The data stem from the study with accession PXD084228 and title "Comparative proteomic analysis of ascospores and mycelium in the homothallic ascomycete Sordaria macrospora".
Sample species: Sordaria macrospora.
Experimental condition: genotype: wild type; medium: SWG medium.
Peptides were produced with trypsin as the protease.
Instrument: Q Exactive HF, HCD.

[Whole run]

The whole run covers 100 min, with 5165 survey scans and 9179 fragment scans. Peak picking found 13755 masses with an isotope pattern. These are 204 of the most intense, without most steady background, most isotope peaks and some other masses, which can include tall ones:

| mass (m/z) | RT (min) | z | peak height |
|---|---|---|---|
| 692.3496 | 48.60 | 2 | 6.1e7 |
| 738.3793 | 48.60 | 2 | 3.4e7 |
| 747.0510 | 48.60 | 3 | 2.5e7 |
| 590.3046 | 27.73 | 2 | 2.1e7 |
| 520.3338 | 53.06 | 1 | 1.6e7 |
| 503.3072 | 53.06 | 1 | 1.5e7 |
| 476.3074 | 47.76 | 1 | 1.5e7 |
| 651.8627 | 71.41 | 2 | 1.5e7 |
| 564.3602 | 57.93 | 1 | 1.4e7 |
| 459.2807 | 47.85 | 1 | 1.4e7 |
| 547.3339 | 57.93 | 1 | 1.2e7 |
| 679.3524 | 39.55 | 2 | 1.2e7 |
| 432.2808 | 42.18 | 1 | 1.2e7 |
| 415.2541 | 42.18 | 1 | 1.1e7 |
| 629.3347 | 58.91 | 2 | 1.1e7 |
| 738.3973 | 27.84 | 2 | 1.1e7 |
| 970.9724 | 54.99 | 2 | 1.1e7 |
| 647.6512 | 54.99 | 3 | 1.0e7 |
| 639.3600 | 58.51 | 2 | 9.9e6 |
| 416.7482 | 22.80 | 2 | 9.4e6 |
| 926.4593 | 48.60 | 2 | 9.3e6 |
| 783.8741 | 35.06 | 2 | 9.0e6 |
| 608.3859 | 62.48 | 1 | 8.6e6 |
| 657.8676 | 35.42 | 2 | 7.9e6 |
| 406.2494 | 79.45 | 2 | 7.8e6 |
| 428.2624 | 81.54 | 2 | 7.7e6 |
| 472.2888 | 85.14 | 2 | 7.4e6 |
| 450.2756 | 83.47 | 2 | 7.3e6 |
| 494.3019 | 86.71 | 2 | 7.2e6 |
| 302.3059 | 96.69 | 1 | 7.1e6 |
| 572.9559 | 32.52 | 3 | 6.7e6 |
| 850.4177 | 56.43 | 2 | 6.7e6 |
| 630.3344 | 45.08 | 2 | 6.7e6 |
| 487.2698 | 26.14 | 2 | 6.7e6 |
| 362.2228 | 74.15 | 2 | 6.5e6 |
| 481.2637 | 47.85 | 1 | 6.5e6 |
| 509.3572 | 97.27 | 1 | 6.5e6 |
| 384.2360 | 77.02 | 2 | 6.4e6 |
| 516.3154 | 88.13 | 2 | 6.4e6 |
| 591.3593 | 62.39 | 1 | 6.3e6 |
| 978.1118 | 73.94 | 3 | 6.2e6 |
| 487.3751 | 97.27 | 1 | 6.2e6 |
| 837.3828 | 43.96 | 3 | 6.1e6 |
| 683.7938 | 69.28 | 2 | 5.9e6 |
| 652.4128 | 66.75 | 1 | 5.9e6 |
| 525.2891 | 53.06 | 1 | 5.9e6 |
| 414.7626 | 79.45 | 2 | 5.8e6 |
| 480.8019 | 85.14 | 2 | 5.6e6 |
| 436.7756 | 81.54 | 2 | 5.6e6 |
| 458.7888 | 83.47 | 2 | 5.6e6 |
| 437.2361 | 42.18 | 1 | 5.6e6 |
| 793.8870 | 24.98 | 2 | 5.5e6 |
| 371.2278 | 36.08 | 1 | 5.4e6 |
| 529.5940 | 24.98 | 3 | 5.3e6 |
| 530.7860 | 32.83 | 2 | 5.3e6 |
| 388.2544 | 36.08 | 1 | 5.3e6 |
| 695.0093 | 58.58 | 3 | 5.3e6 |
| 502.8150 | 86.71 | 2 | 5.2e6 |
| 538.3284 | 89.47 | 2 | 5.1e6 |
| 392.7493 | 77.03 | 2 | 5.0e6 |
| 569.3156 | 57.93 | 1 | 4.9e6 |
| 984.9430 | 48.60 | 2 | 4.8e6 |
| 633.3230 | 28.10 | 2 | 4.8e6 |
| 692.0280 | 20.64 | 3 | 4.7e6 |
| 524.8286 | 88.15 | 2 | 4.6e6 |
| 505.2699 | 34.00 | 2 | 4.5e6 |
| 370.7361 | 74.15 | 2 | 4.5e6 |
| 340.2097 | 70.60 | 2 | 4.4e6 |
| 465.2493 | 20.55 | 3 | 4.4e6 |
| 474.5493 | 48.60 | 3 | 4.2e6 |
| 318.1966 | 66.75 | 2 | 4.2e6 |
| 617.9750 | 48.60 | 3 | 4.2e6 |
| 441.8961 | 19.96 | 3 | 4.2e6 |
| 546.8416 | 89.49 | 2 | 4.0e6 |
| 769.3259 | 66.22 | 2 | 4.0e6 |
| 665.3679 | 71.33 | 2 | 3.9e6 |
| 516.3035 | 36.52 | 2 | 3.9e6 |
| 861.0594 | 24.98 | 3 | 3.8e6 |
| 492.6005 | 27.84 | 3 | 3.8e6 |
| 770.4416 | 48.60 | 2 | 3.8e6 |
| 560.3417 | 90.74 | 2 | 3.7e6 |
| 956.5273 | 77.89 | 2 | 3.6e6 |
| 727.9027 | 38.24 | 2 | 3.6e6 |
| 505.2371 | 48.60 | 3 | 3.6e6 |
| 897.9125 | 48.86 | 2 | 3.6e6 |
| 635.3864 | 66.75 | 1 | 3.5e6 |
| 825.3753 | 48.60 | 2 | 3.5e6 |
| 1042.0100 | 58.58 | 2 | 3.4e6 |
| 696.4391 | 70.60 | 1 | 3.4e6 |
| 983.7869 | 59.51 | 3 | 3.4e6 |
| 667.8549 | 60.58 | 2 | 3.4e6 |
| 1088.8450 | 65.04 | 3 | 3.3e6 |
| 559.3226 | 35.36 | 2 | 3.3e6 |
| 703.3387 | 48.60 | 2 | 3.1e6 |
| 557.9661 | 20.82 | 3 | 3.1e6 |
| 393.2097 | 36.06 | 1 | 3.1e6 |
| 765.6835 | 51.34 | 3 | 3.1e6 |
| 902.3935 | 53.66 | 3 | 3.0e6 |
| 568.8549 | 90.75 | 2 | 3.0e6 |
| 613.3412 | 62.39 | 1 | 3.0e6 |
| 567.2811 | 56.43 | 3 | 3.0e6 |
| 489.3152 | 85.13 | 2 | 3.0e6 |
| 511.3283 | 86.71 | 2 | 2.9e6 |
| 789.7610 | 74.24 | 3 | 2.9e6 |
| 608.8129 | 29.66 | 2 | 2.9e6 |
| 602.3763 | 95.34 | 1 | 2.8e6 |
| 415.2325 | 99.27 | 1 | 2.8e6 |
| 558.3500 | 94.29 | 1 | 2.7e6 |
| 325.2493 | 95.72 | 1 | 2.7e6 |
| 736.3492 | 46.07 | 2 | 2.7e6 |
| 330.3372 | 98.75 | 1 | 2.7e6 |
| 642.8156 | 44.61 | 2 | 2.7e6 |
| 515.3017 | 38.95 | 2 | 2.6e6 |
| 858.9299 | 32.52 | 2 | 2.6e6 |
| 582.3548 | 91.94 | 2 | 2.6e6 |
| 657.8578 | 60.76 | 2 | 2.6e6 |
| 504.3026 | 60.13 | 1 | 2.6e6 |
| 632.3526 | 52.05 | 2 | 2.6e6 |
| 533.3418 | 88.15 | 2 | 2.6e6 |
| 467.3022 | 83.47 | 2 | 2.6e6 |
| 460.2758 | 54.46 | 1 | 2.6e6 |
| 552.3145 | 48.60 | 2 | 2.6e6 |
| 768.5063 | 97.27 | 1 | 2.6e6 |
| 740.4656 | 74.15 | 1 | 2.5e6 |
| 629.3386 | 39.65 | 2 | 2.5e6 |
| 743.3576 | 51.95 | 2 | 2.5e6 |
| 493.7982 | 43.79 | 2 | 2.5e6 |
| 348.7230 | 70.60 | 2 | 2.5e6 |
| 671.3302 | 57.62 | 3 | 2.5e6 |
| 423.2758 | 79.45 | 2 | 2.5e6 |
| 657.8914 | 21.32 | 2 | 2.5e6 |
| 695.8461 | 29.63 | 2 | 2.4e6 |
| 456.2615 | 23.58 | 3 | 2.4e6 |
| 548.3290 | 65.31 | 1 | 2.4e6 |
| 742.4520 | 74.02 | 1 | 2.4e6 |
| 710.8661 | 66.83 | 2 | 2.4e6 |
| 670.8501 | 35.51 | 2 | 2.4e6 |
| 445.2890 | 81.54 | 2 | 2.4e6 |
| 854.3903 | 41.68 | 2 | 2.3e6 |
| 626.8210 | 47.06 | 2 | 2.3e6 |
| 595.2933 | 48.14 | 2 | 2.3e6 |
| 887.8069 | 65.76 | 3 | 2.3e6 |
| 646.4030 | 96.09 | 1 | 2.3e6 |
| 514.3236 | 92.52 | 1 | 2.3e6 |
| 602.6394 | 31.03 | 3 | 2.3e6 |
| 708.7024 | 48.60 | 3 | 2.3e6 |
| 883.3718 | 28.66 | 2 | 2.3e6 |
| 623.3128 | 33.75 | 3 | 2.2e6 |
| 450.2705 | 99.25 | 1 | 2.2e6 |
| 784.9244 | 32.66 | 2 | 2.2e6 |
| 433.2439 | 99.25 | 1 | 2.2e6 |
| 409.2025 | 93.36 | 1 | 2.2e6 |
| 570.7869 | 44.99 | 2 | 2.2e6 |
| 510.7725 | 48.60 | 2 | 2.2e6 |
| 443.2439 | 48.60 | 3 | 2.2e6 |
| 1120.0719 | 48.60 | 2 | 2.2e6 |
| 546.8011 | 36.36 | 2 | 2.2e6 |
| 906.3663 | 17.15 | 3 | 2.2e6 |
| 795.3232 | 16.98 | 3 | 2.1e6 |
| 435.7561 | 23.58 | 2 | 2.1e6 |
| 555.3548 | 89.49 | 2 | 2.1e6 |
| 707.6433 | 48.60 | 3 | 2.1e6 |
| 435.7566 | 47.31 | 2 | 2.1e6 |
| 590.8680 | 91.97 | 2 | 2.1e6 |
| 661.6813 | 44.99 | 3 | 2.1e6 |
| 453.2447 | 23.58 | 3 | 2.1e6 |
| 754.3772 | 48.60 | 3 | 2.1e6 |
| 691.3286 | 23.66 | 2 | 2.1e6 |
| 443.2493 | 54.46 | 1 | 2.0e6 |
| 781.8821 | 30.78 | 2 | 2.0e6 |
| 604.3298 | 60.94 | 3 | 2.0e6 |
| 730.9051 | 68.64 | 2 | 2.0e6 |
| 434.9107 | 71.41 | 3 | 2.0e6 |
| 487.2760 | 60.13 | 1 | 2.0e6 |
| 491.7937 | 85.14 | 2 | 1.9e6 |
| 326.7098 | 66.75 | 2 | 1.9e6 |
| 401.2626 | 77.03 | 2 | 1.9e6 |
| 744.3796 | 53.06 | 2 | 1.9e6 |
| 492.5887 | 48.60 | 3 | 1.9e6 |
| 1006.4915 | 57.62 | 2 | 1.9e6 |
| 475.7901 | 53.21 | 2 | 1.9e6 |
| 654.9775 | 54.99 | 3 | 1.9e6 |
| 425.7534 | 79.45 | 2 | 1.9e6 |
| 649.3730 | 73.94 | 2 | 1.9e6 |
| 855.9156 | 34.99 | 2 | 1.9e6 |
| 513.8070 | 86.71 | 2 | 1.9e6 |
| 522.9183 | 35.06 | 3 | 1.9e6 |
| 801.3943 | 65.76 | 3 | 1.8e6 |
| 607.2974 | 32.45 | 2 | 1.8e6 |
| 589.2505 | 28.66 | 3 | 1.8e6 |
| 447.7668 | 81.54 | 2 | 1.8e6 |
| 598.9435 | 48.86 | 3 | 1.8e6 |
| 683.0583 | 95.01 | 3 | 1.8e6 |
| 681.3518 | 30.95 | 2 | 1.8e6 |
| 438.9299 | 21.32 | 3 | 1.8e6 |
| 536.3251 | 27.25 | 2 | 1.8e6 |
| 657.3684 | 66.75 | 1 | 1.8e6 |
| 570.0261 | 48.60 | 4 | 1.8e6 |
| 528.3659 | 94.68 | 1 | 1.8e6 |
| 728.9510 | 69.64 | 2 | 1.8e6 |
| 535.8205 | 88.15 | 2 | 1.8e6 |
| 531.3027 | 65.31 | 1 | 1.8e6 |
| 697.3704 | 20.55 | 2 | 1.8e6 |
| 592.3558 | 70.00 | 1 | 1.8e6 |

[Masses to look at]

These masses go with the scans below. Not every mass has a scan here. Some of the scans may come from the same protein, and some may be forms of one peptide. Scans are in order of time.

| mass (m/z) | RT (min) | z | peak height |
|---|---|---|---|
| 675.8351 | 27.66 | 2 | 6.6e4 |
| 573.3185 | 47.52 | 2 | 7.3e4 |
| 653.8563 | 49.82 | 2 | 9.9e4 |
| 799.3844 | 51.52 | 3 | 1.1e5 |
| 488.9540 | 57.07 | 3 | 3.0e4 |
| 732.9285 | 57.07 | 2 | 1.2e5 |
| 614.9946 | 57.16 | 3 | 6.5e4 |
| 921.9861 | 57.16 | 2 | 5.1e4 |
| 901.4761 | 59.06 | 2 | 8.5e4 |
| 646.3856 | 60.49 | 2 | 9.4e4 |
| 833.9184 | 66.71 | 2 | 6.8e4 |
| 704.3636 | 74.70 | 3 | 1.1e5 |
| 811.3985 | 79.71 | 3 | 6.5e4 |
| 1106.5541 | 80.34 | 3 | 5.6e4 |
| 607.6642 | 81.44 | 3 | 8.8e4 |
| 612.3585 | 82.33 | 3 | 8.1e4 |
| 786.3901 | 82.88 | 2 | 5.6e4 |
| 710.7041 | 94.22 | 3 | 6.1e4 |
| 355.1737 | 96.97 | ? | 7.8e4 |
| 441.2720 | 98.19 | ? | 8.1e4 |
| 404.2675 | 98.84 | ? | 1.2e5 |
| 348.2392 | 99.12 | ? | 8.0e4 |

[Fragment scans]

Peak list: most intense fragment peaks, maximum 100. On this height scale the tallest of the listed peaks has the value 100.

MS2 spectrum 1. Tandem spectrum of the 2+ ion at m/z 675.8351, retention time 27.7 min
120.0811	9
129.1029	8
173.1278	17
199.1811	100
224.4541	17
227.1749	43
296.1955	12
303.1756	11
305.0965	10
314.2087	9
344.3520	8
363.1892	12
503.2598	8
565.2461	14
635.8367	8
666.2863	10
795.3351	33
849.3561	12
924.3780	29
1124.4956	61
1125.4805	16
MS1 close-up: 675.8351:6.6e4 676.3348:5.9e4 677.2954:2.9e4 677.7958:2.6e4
What it could be: {"LLSLEETSDSEK": "secure"}
Source protein: E3 ubiquitin-protein ligase listerin (SMACR_04659, A0A8S8ZRZ2)
Peak assignments:
* 363.1892 = y3
* 565.2461 = y5
* 795.3351 = y7
* 924.3780 = y8
* 1124.4956 = y10
* 227.1749 = b2
* 314.2087 = b3
* 129.1029 = y1-H2O
* 296.1955 = b3-H2O
* 199.1811 = a2

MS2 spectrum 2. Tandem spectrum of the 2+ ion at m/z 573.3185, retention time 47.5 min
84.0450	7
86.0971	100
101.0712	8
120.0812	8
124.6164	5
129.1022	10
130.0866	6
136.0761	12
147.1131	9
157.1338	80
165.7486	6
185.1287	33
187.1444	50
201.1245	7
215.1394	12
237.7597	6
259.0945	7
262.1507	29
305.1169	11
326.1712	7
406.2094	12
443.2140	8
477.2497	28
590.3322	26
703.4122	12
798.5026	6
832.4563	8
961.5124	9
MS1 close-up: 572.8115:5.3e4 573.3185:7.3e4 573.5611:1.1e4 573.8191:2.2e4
What it could be: {"ALEEILAC[Carbamidomethyl]VK": "secure"}
Source protein: E3 ubiquitin-protein ligase listerin (SMACR_04659, A0A8S8ZRZ2)
Peak assignments:
* 147.1131 = y1
* 406.2094 = y3
* 477.2497 = y4
* 590.3322 = y5
* 703.4122 = y6
* 832.4563 = y7
* 961.5124 = y8
* 185.1287 = b2
* 443.2140 = b4
* 129.1022 = y1-H2O
* 130.0866 = y1-NH3
* 157.1338 = a2
* 259.0945 = int. EE
* 84.0450 = E-H2O immonium
* 86.0971 = L/I immonium

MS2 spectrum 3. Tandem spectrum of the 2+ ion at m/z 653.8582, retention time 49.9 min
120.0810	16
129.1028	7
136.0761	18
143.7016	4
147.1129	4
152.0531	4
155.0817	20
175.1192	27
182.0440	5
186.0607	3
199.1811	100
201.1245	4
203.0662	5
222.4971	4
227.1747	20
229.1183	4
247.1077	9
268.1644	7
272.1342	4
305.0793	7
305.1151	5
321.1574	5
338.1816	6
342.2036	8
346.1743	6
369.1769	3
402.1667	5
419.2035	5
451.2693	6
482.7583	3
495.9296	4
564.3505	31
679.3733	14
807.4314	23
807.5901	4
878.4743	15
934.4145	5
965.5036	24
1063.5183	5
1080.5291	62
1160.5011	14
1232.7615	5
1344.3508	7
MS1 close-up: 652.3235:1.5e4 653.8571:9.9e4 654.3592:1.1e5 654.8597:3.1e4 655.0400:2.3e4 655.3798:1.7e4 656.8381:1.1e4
What it could be: {"LLDSAQDLLYR": "secure"}
Source protein: E3 ubiquitin-protein ligase listerin (SMACR_04659, A0A8S8ZRZ2)
Peak assignments:
* 175.1192 = y1
* 338.1816 = y2
* 451.2693 = y3
* 564.3505 = y4
* 679.3733 = y5
* 807.4314 = y6
* 878.4743 = y7
* 965.5036 = y8
* 1080.5291 = y9
* 227.1747 = b2
* 342.2036 = b3
* 321.1574 = y2-NH3
* 1063.5183 = y9-NH3
* 199.1811 = a2
* 201.1245 = int. LD-CO
* 203.0662 = int. DS
* 229.1183 = int. LD
* 136.0761 = Y immonium

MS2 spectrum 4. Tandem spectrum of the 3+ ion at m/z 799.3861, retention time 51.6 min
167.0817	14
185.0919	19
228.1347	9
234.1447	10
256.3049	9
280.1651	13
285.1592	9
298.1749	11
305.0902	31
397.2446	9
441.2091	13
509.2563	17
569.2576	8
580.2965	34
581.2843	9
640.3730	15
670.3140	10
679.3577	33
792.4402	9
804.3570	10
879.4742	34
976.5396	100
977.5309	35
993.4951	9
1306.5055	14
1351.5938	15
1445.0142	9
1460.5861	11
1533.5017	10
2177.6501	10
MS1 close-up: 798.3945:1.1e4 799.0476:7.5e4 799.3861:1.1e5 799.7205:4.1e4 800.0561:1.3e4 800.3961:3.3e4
What it could be: {"GAPSQQTFDGDSDLPSLVASTSSK at M+1": "probable"}
Source protein: E3 ubiquitin-protein ligase listerin (SMACR_04659, A0A8S8ZRZ2)
Peak assignments:
* 234.1447 = y2
* 509.2563 = y5
* 580.2965 = y6
* 679.3577 = y7
* 792.4402 = y8
* 879.4742 = y9
* 976.5396 = y10
* 441.2091 = b5
* 569.2576 = b6
* 670.3140 = b7
* 1306.5055 = b13
* 167.0817 = int. PS-H2O
* 185.0919 = int. PS
* 280.1651 = int. LPS-H2O
* 298.1749 = int. LPS
* 397.2446 = int. PSLV

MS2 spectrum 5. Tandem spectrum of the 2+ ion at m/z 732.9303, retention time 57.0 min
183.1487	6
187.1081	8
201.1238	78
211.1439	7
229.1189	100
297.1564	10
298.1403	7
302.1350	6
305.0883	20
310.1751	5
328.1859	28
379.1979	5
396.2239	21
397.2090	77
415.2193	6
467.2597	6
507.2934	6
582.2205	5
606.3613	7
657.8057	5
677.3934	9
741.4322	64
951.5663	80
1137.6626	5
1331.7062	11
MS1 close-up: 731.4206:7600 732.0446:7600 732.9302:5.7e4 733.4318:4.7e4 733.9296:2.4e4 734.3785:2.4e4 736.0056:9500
What it could be: {"DLVSVPLPQAVAQK": "probable"}
Source protein: E3 ubiquitin-protein ligase listerin (SMACR_04659, A0A8S8ZRZ2)
Peak assignments:
* 741.4322 = y7
* 951.5663 = y9
* 1137.6626 = y11
* 229.1189 = b2
* 328.1859 = b3
* 415.2193 = b4
* 310.1751 = b3-H2O
* 397.2090 = b4-H2O
* 201.1238 = a2
* 183.1487 = int. PL-CO
* 187.1081 = int. VS
* 211.1439 = int. PL
* 297.1564 = int. PQA
* 396.2239 = int. PQAV
* 467.2597 = int. PQAVA
* 507.2934 = int. PLPQA
* 606.3613 = int. PLPQAV

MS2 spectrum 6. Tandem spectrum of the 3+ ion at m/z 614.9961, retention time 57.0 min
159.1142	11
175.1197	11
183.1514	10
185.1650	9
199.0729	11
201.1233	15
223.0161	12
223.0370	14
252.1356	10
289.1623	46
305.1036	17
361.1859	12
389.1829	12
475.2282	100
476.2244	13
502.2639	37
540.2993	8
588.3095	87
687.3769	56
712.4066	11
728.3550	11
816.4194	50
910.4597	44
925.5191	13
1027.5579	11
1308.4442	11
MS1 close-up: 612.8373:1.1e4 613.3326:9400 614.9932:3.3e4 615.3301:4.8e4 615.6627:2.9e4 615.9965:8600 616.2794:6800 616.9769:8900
What it could be: {"IPAGYPLESVEVIGENR": "secure"}
Source protein: E3 ubiquitin-protein ligase listerin (SMACR_04659, A0A8S8ZRZ2)
Peak assignments:
* 175.1197 = y1
* 289.1623 = y2
* 475.2282 = y4
* 588.3095 = y5
* 687.3769 = y6
* 816.4194 = y7
* 502.2639 = b5
* 712.4066 = b7
* 1027.5579 = b10
* 910.4597 = b9-H2O
* 183.1514 = a2
* 389.1829 = int. PAGY

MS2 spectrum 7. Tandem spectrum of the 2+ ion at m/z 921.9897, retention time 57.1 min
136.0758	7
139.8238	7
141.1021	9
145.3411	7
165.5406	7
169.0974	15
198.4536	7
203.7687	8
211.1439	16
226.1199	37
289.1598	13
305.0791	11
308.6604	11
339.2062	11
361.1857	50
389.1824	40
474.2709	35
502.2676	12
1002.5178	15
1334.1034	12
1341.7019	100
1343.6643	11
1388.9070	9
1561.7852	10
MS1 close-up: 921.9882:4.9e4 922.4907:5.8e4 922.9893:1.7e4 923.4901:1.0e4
What it could be: {"IPAGYPLESVEVIGENR": "probable"}
Source protein: E3 ubiquitin-protein ligase listerin (SMACR_04659, A0A8S8ZRZ2)
Peak assignments:
* 289.1598 = y2
* 1002.5178 = y9
* 1341.7019 = y12
* 1561.7852 = y14
* 211.1439 = b2
* 339.2062 = b4
* 502.2676 = b5
* 474.2709 = a5
* 141.1021 = int. PA-CO
* 169.0974 = int. PA
* 226.1199 = int. PAG
* 389.1824 = int. PAGY
* 136.0758 = Y immonium

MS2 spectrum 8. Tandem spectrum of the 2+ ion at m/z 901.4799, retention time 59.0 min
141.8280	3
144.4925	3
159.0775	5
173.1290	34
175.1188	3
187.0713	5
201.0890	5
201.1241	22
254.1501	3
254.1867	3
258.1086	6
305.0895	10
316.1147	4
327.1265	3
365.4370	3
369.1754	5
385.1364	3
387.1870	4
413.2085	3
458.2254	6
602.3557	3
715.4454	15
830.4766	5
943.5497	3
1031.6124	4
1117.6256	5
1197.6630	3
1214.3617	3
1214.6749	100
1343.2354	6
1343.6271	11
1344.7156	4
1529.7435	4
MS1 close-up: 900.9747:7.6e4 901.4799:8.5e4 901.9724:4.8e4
What it could be: {"SLADAEPSSLDINTLVR at M+1": "secure"}
Source protein: E3 ubiquitin-protein ligase listerin (SMACR_04659, A0A8S8ZRZ2)
Peak assignments:
* 175.1188 = y1
* 602.3557 = y5
* 715.4454 = y6
* 830.4766 = y7
* 943.5497 = y8
* 1117.6256 = y10
* 1214.6749 = y11
* 201.1241 = b2
* 387.1870 = b4
* 458.2254 = b5
* 1197.6630 = y11-NH3
* 254.1501 = b3-H2O
* 369.1754 = b4-H2O
* 173.1290 = a2
* 159.0775 = int. AD-CO
* 187.0713 = int. AD
* 201.0890 = int. AE
* 258.1086 = int. ADA
* 316.1147 = int. DAE

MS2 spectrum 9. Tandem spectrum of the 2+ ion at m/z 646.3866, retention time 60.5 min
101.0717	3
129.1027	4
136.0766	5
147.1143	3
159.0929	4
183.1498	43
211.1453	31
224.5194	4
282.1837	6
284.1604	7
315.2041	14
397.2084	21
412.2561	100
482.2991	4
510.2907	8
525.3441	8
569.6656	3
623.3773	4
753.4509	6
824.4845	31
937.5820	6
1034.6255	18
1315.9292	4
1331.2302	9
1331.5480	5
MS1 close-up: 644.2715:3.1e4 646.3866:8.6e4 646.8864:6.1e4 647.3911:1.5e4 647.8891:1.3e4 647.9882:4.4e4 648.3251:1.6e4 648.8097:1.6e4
What it could be: {"SGIPLADILPPAK": "secure"}
Source protein: E3 ubiquitin-protein ligase listerin (SMACR_04659, A0A8S8ZRZ2)
Peak assignments:
* 147.1143 = y1
* 315.2041 = y3
* 412.2561 = y4
* 525.3441 = y5
* 753.4509 = y7
* 824.4845 = y8
* 937.5820 = y9
* 1034.6255 = y10
* 129.1027 = y1-H2O
* 183.1498 = int. IP-CO
* 211.1453 = int. IP
* 282.1837 = int. PLA
* 397.2084 = int. PLAD
* 510.2907 = int. PLADI
* 623.3773 = int. PLADIL

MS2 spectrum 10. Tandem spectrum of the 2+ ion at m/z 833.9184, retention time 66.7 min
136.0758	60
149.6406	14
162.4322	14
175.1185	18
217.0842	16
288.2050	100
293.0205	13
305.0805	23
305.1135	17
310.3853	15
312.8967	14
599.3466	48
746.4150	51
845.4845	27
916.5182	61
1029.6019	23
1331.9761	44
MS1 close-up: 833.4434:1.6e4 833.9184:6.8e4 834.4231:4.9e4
What it could be: {"YTDEELAVFPVDIR": "secure"}
Source protein: E3 ubiquitin-protein ligase listerin (SMACR_04659, A0A8S8ZRZ2)
Peak assignments:
* 175.1185 = y1
* 288.2050 = y2
* 599.3466 = y5
* 746.4150 = y6
* 845.4845 = y7
* 916.5182 = y8
* 1029.6019 = y9
* 136.0758 = Y immonium

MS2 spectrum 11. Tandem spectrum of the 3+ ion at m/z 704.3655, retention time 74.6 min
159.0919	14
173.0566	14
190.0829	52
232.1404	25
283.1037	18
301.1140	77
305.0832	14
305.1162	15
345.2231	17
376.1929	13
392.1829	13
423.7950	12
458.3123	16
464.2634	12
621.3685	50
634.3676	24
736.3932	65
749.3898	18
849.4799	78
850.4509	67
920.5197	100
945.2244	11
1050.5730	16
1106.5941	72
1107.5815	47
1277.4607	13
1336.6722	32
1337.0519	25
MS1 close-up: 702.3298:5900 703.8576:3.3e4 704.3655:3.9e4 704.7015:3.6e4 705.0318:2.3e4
What it could be: {"ATQGVITFAN[Deamidated]GSITDGLAAFR": "favoured"}
Source protein: E3 ubiquitin-protein ligase listerin (SMACR_04659, A0A8S8ZRZ2), if the peptide is right
Peak assignments:
* 464.2634 = y4
* 634.3676 = y6
* 749.3898 = y7
* 850.4509 = y8
* 1050.5730 = y10
* 1107.5815 = y11
* 376.1929 = y3-NH3

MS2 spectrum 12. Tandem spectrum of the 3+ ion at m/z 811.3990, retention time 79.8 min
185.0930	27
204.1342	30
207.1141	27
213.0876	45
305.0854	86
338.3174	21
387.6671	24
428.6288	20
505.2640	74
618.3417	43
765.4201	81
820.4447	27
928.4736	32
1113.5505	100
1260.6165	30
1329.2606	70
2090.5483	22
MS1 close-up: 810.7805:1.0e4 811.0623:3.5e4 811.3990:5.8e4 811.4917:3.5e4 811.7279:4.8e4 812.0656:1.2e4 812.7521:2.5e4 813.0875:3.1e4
What it could be: {"DAPDPSLSITSSFGGAYFLATEGK at M+1": "probable"}
Source protein: E3 ubiquitin-protein ligase listerin (SMACR_04659, A0A8S8ZRZ2)
Peak assignments:
* 204.1342 = y2
* 505.2640 = y5
* 618.3417 = y6
* 765.4201 = y7
* 928.4736 = y8
* 1113.5505 = y11
* 1260.6165 = y12
* 185.0930 = int. PS
* 213.0876 = int. PD

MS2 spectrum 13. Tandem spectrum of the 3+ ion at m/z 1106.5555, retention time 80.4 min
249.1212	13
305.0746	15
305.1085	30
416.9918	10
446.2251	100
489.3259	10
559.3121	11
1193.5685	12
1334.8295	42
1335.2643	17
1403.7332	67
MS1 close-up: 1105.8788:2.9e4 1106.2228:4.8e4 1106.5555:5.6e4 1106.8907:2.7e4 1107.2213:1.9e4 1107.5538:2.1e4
What it could be: {"FTASSTPSPEFLQENLYPLTQEYLLPSDK at M+2": "uncertain"}
Source protein: E3 ubiquitin-protein ligase listerin (SMACR_04659, A0A8S8ZRZ2), if the peptide is right
Peak assignments:
* 446.2251 = y4
* 559.3121 = y5
* 1403.7332 = y12
* 249.1212 = b2

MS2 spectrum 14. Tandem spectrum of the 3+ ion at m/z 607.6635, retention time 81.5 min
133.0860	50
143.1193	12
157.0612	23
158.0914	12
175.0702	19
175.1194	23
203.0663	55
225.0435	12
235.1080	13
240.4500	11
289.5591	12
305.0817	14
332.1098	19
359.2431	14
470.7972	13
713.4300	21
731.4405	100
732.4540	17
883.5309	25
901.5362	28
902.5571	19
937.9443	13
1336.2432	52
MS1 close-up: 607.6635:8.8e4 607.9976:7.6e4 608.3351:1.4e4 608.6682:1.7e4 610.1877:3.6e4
What it could be: {"SDEIQSFLGLGTTLLAR": "probable"}
Source protein: E3 ubiquitin-protein ligase listerin (SMACR_04659, A0A8S8ZRZ2)
Peak assignments:
* 175.1194 = y1
* 359.2431 = y3
* 731.4405 = y7
* 203.0663 = b2
* 332.1098 = b3
* 158.0914 = y1-NH3
* 713.4300 = y7-H2O
* 883.5309 = y9-H2O
* 175.0702 = a2
* 235.1080 = int. SF

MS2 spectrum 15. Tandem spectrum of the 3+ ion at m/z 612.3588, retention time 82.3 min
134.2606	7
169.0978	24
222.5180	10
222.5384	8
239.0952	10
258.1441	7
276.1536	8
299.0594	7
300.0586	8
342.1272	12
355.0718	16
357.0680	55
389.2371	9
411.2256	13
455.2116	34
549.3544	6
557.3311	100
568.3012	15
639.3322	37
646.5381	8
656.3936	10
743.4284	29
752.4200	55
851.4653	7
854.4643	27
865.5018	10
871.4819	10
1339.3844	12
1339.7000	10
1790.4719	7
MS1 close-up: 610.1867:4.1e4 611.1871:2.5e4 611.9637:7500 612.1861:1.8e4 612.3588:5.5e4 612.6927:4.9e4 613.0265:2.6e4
What it could be: {"LPDELLALVQSVPALEK": "secure"}
Source protein: E3 ubiquitin-protein ligase listerin (SMACR_04659, A0A8S8ZRZ2)
Peak assignments:
* 276.1536 = y2
* 389.2371 = y3
* 557.3311 = y5
* 656.3936 = y6
* 743.4284 = y7
* 871.4819 = y8
* 455.2116 = b4
* 568.3012 = b5
* 752.4200 = b7
* 865.5018 = b8
* 258.1441 = y2-H2O
* 854.4643 = y8-NH3
* 169.0978 = int. PA
* 342.1272 = int. PDE
* 411.2256 = int. PALE
* 639.3322 = int. PDELLA

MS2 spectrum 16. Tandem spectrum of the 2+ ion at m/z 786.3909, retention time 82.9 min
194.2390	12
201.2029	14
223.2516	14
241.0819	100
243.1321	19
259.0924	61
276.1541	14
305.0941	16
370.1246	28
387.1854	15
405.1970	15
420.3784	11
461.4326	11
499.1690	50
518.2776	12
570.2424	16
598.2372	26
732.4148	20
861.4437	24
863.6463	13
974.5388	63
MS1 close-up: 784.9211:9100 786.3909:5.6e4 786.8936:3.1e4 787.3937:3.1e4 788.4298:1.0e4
What it could be: {"[Gln->pyro-Glu]-QEEEVLETLLEEK": "secure"}
Source protein: E3 ubiquitin-protein ligase listerin (SMACR_04659, A0A8S8ZRZ2)
Peak assignments:
* 276.1541 = y2
* 405.1970 = y3
* 518.2776 = y4
* 732.4148 = y6
* 861.4437 = y7
* 974.5388 = y8
* 241.0819 = b2
* 370.1246 = b3
* 499.1690 = b4
* 598.2372 = b5
* 387.1854 = y3-H2O
* 570.2424 = a5
* 243.1321 = int. LE
* 259.0924 = int. EE

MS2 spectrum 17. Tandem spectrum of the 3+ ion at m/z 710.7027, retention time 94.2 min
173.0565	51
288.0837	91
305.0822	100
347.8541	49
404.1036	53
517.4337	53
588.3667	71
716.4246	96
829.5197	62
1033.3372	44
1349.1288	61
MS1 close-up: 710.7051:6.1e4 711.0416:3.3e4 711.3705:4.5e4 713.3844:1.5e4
What it could be: {"DGDLN[Deamidated]GNSLAETLIQSLLQK": "favoured", "DGDLNGN[Deamidated]SLAETLIQSLLQK": "outside chance"}
Source protein: E3 ubiquitin-protein ligase listerin (SMACR_04659, A0A8S8ZRZ2)
Peak assignments, taking the likeliest candidate:
* 588.3667 = y5
* 716.4246 = y6
* 829.5197 = y7
* 173.0565 = b2
* 288.0837 = b3

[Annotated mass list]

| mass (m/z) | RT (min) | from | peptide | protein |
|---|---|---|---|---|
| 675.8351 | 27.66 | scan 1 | LLSLEETSDSEK | E3 ubiquitin-protein ligase listerin (A0A8S8ZRZ2) |
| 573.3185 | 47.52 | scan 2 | ALEEILAC[Carbamidomethyl]VK | E3 ubiquitin-protein ligase listerin (A0A8S8ZRZ2) |
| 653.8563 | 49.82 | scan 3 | LLDSAQDLLYR | E3 ubiquitin-protein ligase listerin (A0A8S8ZRZ2) |
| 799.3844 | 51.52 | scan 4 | GAPSQQTFDGDSDLPSLVASTSSK at M+1 | E3 ubiquitin-protein ligase listerin (A0A8S8ZRZ2) |
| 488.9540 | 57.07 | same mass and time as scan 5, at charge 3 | DLVSVPLPQAVAQK | E3 ubiquitin-protein ligase listerin (A0A8S8ZRZ2) |
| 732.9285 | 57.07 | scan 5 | DLVSVPLPQAVAQK | E3 ubiquitin-protein ligase listerin (A0A8S8ZRZ2) |
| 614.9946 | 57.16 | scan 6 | IPAGYPLESVEVIGENR | E3 ubiquitin-protein ligase listerin (A0A8S8ZRZ2) |
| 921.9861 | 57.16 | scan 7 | IPAGYPLESVEVIGENR | E3 ubiquitin-protein ligase listerin (A0A8S8ZRZ2) |
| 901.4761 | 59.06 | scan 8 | SLADAEPSSLDINTLVR at M+1 | E3 ubiquitin-protein ligase listerin (A0A8S8ZRZ2) |
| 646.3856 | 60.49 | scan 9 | SGIPLADILPPAK | E3 ubiquitin-protein ligase listerin (A0A8S8ZRZ2) |
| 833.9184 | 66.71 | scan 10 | YTDEELAVFPVDIR | E3 ubiquitin-protein ligase listerin (A0A8S8ZRZ2) |
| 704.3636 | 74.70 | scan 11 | ATQGVITFAN[Deamidated]GSITDGLAAFR (uncertain) | E3 ubiquitin-protein ligase listerin (A0A8S8ZRZ2), if the peptide is right |
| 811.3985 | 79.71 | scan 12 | DAPDPSLSITSSFGGAYFLATEGK at M+1 | E3 ubiquitin-protein ligase listerin (A0A8S8ZRZ2) |
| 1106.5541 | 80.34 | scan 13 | FTASSTPSPEFLQENLYPLTQEYLLPSDK at M+2 (uncertain) | E3 ubiquitin-protein ligase listerin (A0A8S8ZRZ2), if the peptide is right |
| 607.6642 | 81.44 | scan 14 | SDEIQSFLGLGTTLLAR | E3 ubiquitin-protein ligase listerin (A0A8S8ZRZ2) |
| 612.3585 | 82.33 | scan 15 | LPDELLALVQSVPALEK | E3 ubiquitin-protein ligase listerin (A0A8S8ZRZ2) |
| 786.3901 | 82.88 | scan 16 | [Gln->pyro-Glu]-QEEEVLETLLEEK | E3 ubiquitin-protein ligase listerin (A0A8S8ZRZ2) |
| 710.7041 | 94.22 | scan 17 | DGDLN[Deamidated]GNSLAETLIQSLLQK (uncertain) | E3 ubiquitin-protein ligase listerin (A0A8S8ZRZ2) |
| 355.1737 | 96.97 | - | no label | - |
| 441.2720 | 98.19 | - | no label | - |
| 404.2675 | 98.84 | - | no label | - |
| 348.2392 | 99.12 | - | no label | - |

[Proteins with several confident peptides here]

- Scans 1, 2, 3, 4, 5, 6, 7, 8, 9, 10, 12, 14, 15, 16 and 17: 14 peptides of E3 ubiquitin-protein ligase listerin (SMACR_04659, A0A8S8ZRZ2). These scans cover residues 55-64, 491-525, 618-631, 720-731, 759-775, 783-795, 807-830, 907-923, 933-952, 1246-1258, 1262-1292 and 1474-1490 of its 1599 residues. Scans 11 and 13 may belong here too.